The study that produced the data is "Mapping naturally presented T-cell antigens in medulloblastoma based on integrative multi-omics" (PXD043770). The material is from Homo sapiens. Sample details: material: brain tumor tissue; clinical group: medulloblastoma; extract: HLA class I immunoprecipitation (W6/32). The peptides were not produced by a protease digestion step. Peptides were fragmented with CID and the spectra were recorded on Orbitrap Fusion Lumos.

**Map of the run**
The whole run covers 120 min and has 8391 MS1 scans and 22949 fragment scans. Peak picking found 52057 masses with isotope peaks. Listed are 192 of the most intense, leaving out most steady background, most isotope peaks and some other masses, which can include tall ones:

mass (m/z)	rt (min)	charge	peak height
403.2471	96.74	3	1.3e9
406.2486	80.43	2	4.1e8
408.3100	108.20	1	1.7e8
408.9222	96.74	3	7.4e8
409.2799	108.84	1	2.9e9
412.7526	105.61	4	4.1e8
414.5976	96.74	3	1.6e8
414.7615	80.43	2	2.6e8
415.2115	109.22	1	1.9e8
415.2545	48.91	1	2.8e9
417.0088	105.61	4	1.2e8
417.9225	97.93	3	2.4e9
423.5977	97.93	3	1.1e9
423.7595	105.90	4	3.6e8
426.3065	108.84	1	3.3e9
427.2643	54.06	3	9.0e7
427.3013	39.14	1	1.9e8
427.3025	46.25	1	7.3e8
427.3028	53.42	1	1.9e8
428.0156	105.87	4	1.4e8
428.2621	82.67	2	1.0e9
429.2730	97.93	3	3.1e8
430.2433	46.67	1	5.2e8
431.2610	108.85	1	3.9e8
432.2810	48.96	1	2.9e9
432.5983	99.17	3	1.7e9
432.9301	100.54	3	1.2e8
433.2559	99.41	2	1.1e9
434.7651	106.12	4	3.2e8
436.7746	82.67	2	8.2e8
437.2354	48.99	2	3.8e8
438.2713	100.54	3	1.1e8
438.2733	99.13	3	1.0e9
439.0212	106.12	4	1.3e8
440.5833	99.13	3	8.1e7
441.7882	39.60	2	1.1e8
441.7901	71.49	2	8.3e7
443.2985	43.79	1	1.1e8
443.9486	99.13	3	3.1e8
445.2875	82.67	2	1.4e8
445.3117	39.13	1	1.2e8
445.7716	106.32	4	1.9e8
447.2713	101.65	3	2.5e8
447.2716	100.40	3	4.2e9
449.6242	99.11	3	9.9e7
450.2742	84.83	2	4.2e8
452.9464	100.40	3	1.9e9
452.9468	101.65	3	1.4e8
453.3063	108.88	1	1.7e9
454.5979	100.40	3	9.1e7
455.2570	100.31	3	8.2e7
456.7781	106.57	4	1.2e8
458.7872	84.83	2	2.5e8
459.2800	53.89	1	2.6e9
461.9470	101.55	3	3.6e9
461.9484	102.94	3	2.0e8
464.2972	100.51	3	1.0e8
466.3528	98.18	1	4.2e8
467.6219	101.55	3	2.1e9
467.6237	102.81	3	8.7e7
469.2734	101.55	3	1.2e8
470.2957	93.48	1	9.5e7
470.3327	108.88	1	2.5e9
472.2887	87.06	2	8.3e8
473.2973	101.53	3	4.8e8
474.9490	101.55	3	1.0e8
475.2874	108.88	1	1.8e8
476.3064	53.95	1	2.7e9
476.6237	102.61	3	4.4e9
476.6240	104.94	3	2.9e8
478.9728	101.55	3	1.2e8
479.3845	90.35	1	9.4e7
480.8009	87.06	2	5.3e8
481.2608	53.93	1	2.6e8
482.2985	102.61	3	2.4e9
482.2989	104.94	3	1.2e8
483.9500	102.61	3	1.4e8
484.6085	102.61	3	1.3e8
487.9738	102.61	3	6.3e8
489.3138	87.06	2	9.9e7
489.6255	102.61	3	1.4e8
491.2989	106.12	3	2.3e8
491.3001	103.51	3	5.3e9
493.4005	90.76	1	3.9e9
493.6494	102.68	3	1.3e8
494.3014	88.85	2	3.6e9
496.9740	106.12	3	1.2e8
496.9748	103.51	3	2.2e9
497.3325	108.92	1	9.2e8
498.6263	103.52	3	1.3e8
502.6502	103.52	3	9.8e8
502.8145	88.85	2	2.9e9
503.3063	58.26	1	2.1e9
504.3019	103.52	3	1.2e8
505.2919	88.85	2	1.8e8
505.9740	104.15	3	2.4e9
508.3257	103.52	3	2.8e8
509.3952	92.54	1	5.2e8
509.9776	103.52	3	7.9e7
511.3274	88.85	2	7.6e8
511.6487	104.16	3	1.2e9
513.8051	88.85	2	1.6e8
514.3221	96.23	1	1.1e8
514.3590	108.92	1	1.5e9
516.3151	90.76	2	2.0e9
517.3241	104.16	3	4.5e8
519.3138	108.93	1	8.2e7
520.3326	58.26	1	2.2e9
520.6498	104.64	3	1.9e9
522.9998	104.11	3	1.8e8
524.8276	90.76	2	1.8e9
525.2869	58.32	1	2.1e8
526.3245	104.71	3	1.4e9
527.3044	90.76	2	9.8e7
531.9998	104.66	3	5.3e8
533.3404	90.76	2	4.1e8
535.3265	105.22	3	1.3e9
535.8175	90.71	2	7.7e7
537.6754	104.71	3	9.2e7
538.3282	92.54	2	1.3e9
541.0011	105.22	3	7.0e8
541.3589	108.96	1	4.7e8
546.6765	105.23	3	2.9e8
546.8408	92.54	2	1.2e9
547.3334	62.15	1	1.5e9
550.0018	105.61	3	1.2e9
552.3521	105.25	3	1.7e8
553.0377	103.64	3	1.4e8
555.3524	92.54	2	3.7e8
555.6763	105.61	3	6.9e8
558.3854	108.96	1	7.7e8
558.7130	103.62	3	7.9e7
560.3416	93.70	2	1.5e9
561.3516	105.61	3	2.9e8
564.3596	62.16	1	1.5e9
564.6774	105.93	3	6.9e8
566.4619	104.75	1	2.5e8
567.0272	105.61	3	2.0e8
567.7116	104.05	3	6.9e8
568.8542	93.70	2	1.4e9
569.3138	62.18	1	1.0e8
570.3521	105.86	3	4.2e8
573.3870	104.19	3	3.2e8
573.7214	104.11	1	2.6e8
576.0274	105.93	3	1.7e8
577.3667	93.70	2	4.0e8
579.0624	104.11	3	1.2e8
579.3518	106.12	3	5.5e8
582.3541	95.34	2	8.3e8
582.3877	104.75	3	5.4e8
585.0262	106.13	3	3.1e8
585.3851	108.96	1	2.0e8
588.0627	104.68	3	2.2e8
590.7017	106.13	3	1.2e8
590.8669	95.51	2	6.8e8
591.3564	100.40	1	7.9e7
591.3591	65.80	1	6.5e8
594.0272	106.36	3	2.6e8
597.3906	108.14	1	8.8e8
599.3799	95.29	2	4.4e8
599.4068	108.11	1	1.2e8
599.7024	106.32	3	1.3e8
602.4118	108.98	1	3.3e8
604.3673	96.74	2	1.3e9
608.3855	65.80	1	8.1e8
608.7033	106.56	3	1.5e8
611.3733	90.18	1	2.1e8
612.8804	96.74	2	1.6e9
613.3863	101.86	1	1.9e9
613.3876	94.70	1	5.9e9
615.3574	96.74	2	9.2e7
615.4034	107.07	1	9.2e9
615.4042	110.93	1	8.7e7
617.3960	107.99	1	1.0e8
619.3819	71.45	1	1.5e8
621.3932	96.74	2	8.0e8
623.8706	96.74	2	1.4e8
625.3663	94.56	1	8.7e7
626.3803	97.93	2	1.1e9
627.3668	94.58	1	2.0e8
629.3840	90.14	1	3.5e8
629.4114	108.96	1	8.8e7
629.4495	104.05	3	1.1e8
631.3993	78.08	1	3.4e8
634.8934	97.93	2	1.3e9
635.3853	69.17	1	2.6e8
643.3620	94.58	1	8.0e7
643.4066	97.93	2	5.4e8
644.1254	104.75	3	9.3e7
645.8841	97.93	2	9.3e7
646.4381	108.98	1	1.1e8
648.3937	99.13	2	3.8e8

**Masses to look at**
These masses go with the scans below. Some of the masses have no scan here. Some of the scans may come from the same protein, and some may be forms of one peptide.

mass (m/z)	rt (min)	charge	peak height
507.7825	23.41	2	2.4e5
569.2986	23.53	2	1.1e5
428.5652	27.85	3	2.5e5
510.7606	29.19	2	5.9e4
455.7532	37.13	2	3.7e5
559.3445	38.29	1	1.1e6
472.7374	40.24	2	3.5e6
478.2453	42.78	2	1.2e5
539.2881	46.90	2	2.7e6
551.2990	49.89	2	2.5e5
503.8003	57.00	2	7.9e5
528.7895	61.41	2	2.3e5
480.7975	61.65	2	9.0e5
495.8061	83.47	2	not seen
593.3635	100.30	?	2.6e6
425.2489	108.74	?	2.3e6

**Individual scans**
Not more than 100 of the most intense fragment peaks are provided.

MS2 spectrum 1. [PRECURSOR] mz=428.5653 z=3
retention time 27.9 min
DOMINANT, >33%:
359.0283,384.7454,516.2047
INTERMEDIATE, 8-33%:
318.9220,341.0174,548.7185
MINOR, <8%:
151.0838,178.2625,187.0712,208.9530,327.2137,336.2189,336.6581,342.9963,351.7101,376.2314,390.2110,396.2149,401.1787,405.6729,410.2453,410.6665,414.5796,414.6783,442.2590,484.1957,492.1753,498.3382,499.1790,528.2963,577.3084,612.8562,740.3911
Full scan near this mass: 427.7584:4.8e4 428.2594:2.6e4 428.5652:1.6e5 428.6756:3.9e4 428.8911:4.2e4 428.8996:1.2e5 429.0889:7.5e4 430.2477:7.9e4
Interpretation: REDDNRILRP
Conf.: 90%
Protein: Splicing factor 1 (SF1, Q15637)
Marked peaks: 498.3382 (y4); 384.7454 (y6^2+); 442.2590 (y7^2+); 401.1787 (b3); 516.2047 (b4); 376.2314 (y6-17^2+); 499.1790 (b4-17)

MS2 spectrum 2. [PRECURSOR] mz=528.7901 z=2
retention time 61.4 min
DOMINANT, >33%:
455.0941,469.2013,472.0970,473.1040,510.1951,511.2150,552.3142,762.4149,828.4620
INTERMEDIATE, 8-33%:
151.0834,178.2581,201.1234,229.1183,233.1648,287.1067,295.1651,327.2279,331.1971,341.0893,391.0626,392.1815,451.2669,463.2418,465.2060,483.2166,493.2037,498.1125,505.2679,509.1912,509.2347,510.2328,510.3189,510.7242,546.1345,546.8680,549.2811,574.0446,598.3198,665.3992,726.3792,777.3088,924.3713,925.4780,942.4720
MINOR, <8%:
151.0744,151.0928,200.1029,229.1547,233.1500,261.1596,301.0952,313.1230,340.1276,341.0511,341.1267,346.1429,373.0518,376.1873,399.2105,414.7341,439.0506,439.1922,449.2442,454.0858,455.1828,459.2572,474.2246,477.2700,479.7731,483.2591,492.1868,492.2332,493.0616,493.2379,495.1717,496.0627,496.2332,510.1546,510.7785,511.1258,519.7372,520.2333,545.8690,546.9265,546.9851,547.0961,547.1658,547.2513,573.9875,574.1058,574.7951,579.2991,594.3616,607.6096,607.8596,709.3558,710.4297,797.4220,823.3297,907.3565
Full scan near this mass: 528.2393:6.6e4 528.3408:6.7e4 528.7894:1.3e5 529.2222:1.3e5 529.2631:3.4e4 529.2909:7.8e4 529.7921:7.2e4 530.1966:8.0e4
Interpretation: VEYITRYI
Conf.: 99%
Protein: Proteasome subunit alpha type-7 (PSMA7, O14818)
Marked peaks: 295.1651 (y2); 451.2669 (y3); 552.3142 (y4); 665.3992 (y5); 828.4620 (y6); 414.7341 (y6^2+); 229.1183 (b2); 392.1815 (b3); 505.2679 (b4); 762.4149 (b6); 925.4780 (b7); 463.2418 (b7^2+); 201.1234 (a2); 477.2700 (a4)
Probably mixed in: FLDGNEM[Oxidation]TL, 2+, precursor 528.24. Ions: 233.1500 (y2); 261.1596 (b2); 376.1873 (b3); 547.2513 (b5); 823.3297 (b7); 924.3713 (b8)

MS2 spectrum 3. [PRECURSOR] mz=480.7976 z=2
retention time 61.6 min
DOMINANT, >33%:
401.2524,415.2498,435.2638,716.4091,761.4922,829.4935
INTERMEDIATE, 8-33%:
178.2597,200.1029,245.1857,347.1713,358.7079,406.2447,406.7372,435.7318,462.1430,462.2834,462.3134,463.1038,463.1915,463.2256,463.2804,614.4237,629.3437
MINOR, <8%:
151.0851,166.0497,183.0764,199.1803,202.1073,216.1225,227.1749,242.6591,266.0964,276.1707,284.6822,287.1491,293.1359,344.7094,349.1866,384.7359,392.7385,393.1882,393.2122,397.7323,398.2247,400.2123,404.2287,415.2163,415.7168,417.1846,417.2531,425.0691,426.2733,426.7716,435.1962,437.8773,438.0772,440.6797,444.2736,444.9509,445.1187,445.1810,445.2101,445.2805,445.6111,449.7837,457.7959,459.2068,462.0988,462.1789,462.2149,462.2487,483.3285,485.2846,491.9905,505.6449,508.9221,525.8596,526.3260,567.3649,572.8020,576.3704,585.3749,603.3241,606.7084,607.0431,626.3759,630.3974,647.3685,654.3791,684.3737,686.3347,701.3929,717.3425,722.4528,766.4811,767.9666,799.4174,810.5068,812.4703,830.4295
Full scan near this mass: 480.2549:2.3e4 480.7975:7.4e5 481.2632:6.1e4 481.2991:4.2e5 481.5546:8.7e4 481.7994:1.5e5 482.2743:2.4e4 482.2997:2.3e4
Interpretation: AQFKQLLI
Conf.: 90%
Protein: Ribonuclease P protein subunit p14 (RPP14, O95059)
Marked peaks: 245.1857 (y2); 614.4237 (y5); 761.4922 (y6); 445.2805 (y7^2+); 200.1029 (b2); 347.1713 (b3); 603.3241 (b5); 716.4091 (b6); 358.7079 (b6^2+); 829.4935 (b7); 415.2498 (b7^2+); 227.1749 (y2-18); 183.0764 (b2-17); 812.4703 (b7-17); 406.2447 (b7-18^2+); 406.7372 (b7-17^2+); 276.1707 (int FK); 404.2287 (int QFK); 483.3285 (int KQLL)

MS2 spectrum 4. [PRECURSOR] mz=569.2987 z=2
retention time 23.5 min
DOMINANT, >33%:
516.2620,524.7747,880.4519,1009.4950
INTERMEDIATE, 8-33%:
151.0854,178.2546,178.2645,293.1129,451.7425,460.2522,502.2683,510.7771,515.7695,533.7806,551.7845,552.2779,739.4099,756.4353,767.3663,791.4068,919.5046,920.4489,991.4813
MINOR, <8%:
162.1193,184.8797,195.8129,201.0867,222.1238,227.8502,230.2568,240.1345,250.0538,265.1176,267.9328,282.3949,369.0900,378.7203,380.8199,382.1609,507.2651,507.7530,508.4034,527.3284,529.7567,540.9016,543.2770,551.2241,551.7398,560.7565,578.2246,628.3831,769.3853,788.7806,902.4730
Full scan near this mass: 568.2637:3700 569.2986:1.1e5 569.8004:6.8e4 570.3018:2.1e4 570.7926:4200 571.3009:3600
Interpretation: KEIRTQYEA
Conf.: 99%
Protein: Glial fibrillary acidic protein (GFAP, P14136)
Marked peaks: 382.1609 (y3); 767.3663 (y6); 880.4519 (y7); 1009.4950 (y8); 527.3284 (b4); 628.3831 (b5); 756.4353 (b6); 378.7203 (b6^2+); 919.5046 (b7); 460.2522 (b7^2+); 524.7747 (b8^2+); 201.0867 (y2-18); 991.4813 (y8-18); 240.1345 (b2-18); 739.4099 (b6-17); 902.4730 (b7-17); 451.7425 (b7-17^2+); 515.7695 (b8-18^2+); 516.2620 (b8-17^2+); 265.1176 (int YE-28); 293.1129 (int YE)

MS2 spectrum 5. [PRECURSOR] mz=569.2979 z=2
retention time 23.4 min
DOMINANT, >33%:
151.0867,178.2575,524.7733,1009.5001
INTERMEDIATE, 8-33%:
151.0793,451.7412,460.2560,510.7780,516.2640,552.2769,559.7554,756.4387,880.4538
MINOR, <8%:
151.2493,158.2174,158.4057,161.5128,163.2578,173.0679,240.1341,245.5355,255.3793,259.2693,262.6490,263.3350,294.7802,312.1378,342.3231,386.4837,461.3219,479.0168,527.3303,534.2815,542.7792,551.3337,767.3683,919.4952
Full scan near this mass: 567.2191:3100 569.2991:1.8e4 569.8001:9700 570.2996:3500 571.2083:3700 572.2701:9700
The same precursor as scan 4 and at about the same time. The peaks in common include that scan's b4, b6, b7, b7^2+, b8^2+, y6, y7 and y8.
Interpretation: KEIRTQYEA
Conf.: 99%
Protein: Glial fibrillary acidic protein (GFAP, P14136)
Marked peaks: 767.3683 (y6); 880.4538 (y7); 1009.5001 (y8); 527.3303 (b4); 756.4387 (b6); 919.4952 (b7); 460.2560 (b7^2+); 524.7733 (b8^2+); 240.1341 (b2-18); 451.7412 (b7-17^2+); 516.2640 (b8-17^2+)

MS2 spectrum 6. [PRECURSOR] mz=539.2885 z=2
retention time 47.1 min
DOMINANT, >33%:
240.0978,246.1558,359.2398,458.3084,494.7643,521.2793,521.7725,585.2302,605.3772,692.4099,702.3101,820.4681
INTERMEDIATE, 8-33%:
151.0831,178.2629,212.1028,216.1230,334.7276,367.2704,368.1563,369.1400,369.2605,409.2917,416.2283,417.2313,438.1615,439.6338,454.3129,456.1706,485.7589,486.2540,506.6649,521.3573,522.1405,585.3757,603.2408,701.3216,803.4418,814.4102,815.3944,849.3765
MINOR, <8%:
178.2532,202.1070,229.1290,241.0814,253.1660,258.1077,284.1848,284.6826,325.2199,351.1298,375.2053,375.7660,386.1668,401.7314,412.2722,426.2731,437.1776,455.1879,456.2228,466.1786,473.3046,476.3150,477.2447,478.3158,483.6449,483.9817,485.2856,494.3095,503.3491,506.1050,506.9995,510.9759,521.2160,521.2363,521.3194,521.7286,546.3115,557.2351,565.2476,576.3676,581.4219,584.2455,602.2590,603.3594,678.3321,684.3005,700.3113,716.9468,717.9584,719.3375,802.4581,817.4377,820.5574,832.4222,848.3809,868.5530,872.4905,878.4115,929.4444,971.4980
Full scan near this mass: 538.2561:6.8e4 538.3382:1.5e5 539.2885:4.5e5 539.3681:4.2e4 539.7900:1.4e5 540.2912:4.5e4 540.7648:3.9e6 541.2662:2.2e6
Interpretation: QEQSFVIRA
Conf.: 99%
Protein: Integrin beta-2 (ITGB2, P05107)
Marked peaks: 246.1558 (y2); 359.2398 (y3); 458.3084 (y4); 605.3772 (y5); 692.4099 (y6); 820.4681 (y7); 258.1077 (b2); 386.1668 (b3); 719.3375 (b6); 832.4222 (b7); 494.7643 (b8^2+); 229.1290 (y2-17); 802.4581 (y7-18); 803.4418 (y7-17); 401.7314 (y7-18^2+); 240.0978 (b2-18); 241.0814 (b2-17); 368.1563 (b3-18); 369.1400 (b3-17); 455.1879 (b4-18); 456.1706 (b4-17); 602.2590 (b5-18); 603.2408 (b5-17); 701.3216 (b6-18); 702.3101 (b6-17); 814.4102 (b7-18); 815.3944 (b7-17); 971.4980 (b8-17); 485.7589 (b8-18^2+); 486.2540 (b8-17^2+); 369.2605 (int VIR)

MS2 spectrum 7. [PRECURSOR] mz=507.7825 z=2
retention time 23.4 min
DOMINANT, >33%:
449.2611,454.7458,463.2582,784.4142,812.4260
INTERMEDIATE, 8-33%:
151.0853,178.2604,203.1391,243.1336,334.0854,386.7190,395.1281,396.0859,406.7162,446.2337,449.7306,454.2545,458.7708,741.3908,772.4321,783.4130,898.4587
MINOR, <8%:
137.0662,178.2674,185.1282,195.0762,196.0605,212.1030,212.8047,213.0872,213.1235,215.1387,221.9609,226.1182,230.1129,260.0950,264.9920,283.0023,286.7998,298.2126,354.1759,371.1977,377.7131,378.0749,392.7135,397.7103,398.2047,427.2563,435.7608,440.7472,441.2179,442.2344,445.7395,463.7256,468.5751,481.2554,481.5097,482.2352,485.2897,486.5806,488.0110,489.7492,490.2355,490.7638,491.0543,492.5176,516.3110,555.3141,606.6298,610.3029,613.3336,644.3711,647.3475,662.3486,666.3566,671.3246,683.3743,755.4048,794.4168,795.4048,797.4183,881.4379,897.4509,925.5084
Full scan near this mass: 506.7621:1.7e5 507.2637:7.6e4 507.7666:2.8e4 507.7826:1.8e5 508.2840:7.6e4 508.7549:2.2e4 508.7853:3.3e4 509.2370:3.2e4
Interpretation: LEQQNKALA
Conf.: 95%
Protein: Glial fibrillary acidic protein (GFAP, P14136)
Marked peaks: 203.1391 (y2); 516.3110 (y5); 644.3711 (y6); 772.4321 (y7); 386.7190 (y7^2+); 243.1336 (b2); 741.3908 (b6); 812.4260 (b7); 406.7162 (b7^2+); 925.5084 (b8); 463.2582 (b8^2+); 185.1282 (y2-18); 755.4048 (y7-17); 442.2344 (y8-18^2+); 794.4168 (b7-18); 795.4048 (b7-17); 397.7103 (b7-18^2+); 398.2047 (b7-17^2+); 454.2545 (b8-18^2+); 454.7458 (b8-17^2+); 215.1387 (a2)

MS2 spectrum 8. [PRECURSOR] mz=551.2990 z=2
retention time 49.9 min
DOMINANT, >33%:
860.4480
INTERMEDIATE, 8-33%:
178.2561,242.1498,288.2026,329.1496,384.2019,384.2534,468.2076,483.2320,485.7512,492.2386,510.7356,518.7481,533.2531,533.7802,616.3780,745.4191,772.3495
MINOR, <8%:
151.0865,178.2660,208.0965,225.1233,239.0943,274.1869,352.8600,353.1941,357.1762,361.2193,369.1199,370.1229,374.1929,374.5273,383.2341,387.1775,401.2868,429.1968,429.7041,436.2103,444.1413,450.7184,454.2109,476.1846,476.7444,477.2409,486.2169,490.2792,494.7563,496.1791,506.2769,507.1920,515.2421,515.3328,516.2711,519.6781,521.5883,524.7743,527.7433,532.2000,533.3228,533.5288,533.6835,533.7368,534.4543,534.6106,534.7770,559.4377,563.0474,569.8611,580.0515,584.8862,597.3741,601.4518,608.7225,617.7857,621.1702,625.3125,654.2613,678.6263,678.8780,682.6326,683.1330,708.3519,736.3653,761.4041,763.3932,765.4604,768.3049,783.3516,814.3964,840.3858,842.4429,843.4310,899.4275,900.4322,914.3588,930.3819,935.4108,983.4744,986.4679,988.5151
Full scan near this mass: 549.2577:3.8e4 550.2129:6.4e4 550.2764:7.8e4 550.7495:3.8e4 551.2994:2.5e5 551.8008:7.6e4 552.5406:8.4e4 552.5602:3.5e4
Interpretation: LQDETNLRL
Conf.: 99%
Protein: Glial fibrillary acidic protein (GFAP, P14136)
Marked peaks: 288.2026 (y2); 401.2868 (y3); 515.3328 (y4); 616.3780 (y5); 745.4191 (y6); 860.4480 (y7); 494.7563 (y8^2+); 242.1498 (b2); 357.1762 (b3); 486.2169 (b4); 814.3964 (b7); 485.7512 (b8^2+); 842.4429 (y7-18); 225.1233 (b2-17); 468.2076 (b4-18); 476.7444 (b8-18^2+); 477.2409 (b8-17^2+)

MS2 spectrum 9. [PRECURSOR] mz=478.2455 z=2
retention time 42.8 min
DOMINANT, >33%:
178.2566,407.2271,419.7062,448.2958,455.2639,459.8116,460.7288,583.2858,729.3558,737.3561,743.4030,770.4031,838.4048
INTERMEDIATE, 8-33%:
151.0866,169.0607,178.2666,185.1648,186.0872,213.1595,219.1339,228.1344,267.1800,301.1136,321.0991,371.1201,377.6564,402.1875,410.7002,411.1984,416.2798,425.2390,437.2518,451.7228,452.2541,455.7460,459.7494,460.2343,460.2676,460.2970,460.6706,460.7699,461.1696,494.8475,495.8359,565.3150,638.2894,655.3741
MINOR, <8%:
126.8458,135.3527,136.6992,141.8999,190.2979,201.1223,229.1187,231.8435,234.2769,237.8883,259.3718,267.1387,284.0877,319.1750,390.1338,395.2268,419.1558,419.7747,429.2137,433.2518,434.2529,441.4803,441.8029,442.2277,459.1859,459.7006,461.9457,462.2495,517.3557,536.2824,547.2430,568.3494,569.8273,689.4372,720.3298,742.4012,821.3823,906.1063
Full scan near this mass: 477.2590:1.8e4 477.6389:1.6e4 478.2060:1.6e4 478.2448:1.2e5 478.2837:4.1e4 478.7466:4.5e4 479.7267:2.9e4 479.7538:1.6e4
Interpretation: GQDSIHVTV
Conf.: 99%
Protein: von Willebrand factor (VWF, P04275)
Marked peaks: 219.1339 (y2); 455.2639 (y4); 228.1344 (y4^2+); 568.3494 (y5); 655.3741 (y6); 770.4031 (y7); 186.0872 (b2); 301.1136 (b3); 638.2894 (b6); 737.3561 (b7); 838.4048 (b8); 419.7062 (b8^2+); 201.1223 (y2-18); 437.2518 (y4-18); 169.0607 (b2-17); 284.0877 (b3-17); 371.1201 (b4-17); 720.3298 (b7-17); 821.3823 (b8-17); 410.7002 (b8-18^2+)

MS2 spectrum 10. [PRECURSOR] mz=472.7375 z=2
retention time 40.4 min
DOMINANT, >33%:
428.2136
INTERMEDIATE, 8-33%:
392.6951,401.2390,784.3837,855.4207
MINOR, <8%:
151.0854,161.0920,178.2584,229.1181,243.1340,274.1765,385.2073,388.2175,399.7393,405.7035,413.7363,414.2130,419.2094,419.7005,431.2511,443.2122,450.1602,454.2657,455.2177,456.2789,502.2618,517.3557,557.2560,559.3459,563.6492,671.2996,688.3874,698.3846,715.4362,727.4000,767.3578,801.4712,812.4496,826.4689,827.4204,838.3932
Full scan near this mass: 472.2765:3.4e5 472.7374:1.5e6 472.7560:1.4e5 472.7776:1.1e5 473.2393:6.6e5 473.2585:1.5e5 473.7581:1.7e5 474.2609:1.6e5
Interpretation: LEAENNLAA
Conf.: 99%
Protein: Glial fibrillary acidic protein (GFAP, P14136)
Marked peaks: 161.0920 (y2); 274.1765 (y3); 388.2175 (y4); 502.2618 (y5); 243.1340 (b2); 443.2122 (b4); 557.2560 (b5); 671.2996 (b6); 784.3837 (b7); 855.4207 (b8); 767.3578 (b7-17); 838.3932 (b8-17); 827.4204 (a8)

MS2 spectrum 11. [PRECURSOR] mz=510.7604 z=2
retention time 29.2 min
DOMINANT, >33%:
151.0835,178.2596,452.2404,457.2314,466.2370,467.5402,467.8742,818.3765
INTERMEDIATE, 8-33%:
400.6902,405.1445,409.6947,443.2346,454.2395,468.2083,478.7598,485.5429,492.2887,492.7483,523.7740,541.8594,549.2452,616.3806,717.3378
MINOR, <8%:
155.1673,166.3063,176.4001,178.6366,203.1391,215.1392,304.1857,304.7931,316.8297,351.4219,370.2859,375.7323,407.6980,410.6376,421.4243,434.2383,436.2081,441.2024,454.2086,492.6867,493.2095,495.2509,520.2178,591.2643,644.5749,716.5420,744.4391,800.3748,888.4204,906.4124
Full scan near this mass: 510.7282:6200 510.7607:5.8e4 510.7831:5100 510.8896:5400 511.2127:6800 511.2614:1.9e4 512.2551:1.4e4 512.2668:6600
Interpretation: M[Oxidation]EQGRVTIA
Conf.: 99%
Protein: DNA replication licensing factor MCM3 (MCM3, P25205)
Marked peaks: 203.1391 (y2); 304.1857 (y3); 616.3806 (y6); 744.4391 (y7); 405.1445 (b3); 717.3378 (b6); 818.3765 (b7); 409.6947 (b7^2+); 466.2370 (b8^2+); 800.3748 (b7-18); 400.6902 (b7-18^2+); 457.2314 (b8-18^2+); 478.7598 (p-64^2+)

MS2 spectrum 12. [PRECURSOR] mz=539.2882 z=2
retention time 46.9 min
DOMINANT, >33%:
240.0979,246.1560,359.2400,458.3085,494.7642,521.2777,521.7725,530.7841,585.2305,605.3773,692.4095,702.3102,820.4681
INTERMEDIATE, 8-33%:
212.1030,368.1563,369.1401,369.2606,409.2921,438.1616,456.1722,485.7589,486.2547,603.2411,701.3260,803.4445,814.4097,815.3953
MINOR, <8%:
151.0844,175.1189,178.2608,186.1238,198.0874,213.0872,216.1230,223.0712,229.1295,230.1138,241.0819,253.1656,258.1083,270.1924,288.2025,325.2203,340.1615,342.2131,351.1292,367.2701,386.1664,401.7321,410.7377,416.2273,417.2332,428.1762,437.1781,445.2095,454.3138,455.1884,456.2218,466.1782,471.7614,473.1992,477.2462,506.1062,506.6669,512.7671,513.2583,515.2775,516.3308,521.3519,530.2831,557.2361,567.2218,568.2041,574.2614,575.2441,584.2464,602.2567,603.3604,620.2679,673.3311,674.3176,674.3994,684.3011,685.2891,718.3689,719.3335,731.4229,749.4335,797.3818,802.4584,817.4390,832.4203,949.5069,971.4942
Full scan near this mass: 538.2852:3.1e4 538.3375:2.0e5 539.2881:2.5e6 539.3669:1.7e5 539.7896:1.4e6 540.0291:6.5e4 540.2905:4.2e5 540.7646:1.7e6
Same precursor as scan 6 and at about the same time. Shared peaks include scan 6's b7, b8^2+, y2, y3, y4, y5, y6 and y7.
Interpretation: QEQSFVIRA
Conf.: 99%
Protein: Integrin beta-2 (ITGB2, P05107)
Marked peaks: 246.1560 (y2); 359.2400 (y3); 458.3085 (y4); 605.3773 (y5); 692.4095 (y6); 820.4681 (y7); 410.7377 (y7^2+); 949.5069 (y8); 258.1083 (b2); 386.1664 (b3); 473.1992 (b4); 620.2679 (b5); 719.3335 (b6); 832.4203 (b7); 494.7642 (b8^2+); 229.1295 (y2-17); 342.2131 (y3-17); 674.3994 (y6-18); 802.4584 (y7-18); 803.4445 (y7-17); 401.7321 (y7-18^2+); 240.0979 (b2-18); 241.0819 (b2-17); 368.1563 (b3-18); 369.1401 (b3-17); 455.1884 (b4-18); 456.1722 (b4-17); 602.2567 (b5-18); 603.2411 (b5-17); 701.3260 (b6-18); 702.3102 (b6-17); 814.4097 (b7-18); 815.3953 (b7-17); 971.4942 (b8-17); 485.7589 (b8-18^2+); 486.2547 (b8-17^2+); 230.1138 (a2); 530.2831 (p-18^2+); 270.1924 (int IR); 369.2606 (int VIR); 516.3308 (int FVIR)

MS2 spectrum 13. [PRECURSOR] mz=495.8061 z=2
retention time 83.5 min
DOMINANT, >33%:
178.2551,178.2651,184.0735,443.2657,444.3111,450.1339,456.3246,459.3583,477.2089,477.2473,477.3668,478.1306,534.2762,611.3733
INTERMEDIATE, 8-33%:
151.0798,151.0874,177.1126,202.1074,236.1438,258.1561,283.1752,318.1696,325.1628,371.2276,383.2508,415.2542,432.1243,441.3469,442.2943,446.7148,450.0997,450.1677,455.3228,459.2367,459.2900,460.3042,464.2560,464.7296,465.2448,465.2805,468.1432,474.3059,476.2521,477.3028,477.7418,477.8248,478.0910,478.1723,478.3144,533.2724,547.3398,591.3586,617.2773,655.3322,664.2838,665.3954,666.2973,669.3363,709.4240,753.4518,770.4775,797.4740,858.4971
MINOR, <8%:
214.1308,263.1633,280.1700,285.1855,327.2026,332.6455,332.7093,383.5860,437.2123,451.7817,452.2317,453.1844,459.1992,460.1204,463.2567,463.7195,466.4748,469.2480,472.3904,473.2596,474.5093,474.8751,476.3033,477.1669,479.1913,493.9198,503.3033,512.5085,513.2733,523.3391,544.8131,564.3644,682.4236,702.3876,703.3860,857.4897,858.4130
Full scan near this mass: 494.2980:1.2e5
Interpretation: unassigned

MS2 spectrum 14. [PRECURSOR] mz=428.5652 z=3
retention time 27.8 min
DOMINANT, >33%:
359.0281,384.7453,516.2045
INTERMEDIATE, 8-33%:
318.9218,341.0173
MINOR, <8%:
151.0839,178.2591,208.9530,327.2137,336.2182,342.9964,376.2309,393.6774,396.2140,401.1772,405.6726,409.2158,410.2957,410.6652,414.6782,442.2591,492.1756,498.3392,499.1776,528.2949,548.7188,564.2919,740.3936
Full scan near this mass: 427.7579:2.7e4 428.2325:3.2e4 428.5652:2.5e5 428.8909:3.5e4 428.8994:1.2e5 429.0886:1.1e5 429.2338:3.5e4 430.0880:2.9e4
The same precursor as scan 1 and at about the same time. Shared peaks include scan 1's b3, b4, y4, y6^2+ and y7^2+.
Interpretation: REDDNRILRP
Conf.: 90%
Protein: Splicing factor 1 (SF1, Q15637)
Marked peaks: 498.3392 (y4); 384.7453 (y6^2+); 442.2591 (y7^2+); 564.2919 (y9^2+); 401.1772 (b3); 516.2045 (b4); 393.6774 (b6^2+); 376.2309 (y6-17^2+); 499.1776 (b4-17)

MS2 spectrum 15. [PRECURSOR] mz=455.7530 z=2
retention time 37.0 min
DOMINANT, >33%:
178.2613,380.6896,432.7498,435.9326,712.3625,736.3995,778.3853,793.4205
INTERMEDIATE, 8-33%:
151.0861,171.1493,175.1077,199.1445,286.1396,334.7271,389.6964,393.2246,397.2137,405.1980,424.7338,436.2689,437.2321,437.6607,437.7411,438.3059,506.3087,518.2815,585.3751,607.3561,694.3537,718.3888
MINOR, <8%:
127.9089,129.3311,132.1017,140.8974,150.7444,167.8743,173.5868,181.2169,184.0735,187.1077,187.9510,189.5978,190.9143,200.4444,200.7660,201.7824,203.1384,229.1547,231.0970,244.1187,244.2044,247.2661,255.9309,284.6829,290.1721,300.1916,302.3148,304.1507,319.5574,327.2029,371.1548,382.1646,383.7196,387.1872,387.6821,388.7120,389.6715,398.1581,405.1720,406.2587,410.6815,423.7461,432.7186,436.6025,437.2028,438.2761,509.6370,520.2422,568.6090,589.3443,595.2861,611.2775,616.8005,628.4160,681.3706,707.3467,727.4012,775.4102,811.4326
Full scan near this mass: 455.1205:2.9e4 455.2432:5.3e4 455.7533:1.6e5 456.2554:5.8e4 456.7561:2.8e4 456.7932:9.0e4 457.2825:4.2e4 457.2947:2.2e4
Interpretation: VVGHITEGV
Conf.: 99%
Protein: Conserved oligomeric Golgi complex subunit 6 (COG6, Q9Y2V7)
Marked peaks: 175.1077 (y2); 304.1507 (y3); 405.1980 (y4); 518.2815 (y5); 712.3625 (y7); 811.4326 (y8); 199.1445 (b2); 393.2246 (b4); 506.3087 (b5); 607.3561 (b6); 736.3995 (b7); 793.4205 (b8); 397.2137 (b8^2+); 286.1396 (y3-18); 387.1872 (y4-18); 694.3537 (y7-18); 589.3443 (b6-18); 718.3888 (b7-18); 775.4102 (b8-18); 171.1493 (a2); 231.0970 (int TE)

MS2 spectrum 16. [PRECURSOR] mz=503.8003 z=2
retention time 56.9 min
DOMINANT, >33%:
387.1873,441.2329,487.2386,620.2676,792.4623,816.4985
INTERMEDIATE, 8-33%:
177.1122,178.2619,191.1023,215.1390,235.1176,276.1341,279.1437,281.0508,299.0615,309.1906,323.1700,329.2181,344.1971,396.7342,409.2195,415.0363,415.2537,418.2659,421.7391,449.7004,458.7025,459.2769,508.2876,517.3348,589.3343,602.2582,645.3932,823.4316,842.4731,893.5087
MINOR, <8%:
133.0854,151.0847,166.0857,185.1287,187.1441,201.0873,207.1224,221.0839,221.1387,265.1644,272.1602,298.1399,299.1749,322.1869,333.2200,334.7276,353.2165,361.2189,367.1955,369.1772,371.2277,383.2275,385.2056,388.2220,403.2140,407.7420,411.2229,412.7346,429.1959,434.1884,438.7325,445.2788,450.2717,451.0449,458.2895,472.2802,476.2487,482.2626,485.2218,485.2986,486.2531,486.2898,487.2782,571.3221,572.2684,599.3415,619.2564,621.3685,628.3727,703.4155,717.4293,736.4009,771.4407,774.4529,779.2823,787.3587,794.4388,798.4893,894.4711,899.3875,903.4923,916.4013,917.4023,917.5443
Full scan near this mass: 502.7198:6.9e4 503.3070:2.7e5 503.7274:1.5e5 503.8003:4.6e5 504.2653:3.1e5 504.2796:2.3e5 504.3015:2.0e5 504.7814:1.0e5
Interpretation: ITFQVKVTA
Conf.: 99%
Protein: Integrin beta-2 (ITGB2, P05107)
Marked peaks: 191.1023 (y2); 418.2659 (y4); 517.3348 (y5); 645.3932 (y6); 792.4623 (y7); 396.7342 (y7^2+); 893.5087 (y8); 215.1390 (b2); 589.3343 (b5); 717.4293 (b6); 816.4985 (b7); 917.5443 (b8); 459.2769 (b8^2+); 272.1602 (y3-18); 628.3727 (y6-17); 774.4529 (y7-18); 388.2220 (y7-17^2+); 344.1971 (b3-18); 571.3221 (b5-18); 798.4893 (b7-18); 450.2717 (b8-18^2+); 187.1441 (a2); 329.2181 (int KVT); 476.2487 (int TFQV)

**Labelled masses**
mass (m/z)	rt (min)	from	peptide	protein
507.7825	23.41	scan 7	LEQQNKALA	GFAP
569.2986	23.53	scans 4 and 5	KEIRTQYEA	GFAP
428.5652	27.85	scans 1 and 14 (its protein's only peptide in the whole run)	REDDNRILRP	SF1 (rests on one peptide)
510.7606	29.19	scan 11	M[Oxidation]EQGRVTIA	MCM3
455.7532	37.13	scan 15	VVGHITEGV	COG6
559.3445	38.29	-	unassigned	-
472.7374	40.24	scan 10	LEAENNLAA	GFAP
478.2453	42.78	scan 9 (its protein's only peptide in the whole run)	GQDSIHVTV	VWF (rests on one peptide)
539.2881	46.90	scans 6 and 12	QEQSFVIRA	ITGB2
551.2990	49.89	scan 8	LQDETNLRL	GFAP
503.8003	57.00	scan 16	ITFQVKVTA	ITGB2
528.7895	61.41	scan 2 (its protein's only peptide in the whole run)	VEYITRYI	PSMA7 (rests on one peptide)
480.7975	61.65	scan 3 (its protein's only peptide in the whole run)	AQFKQLLI	RPP14 (rests on one peptide)
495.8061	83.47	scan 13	unassigned	-
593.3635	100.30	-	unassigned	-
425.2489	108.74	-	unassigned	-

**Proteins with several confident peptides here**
- Scans 4, 5, 7, 8 and 10: 4 peptides of Glial fibrillary acidic protein (GFAP, P14136). These scans cover residues 90-98, 155-171 and 236-244 of its 432 residues.
- Scans 6, 12 and 16: 2 peptides of Integrin beta-2 (ITGB2, P05107). These scans cover residues 409-417 and 422-430 of its 769 residues.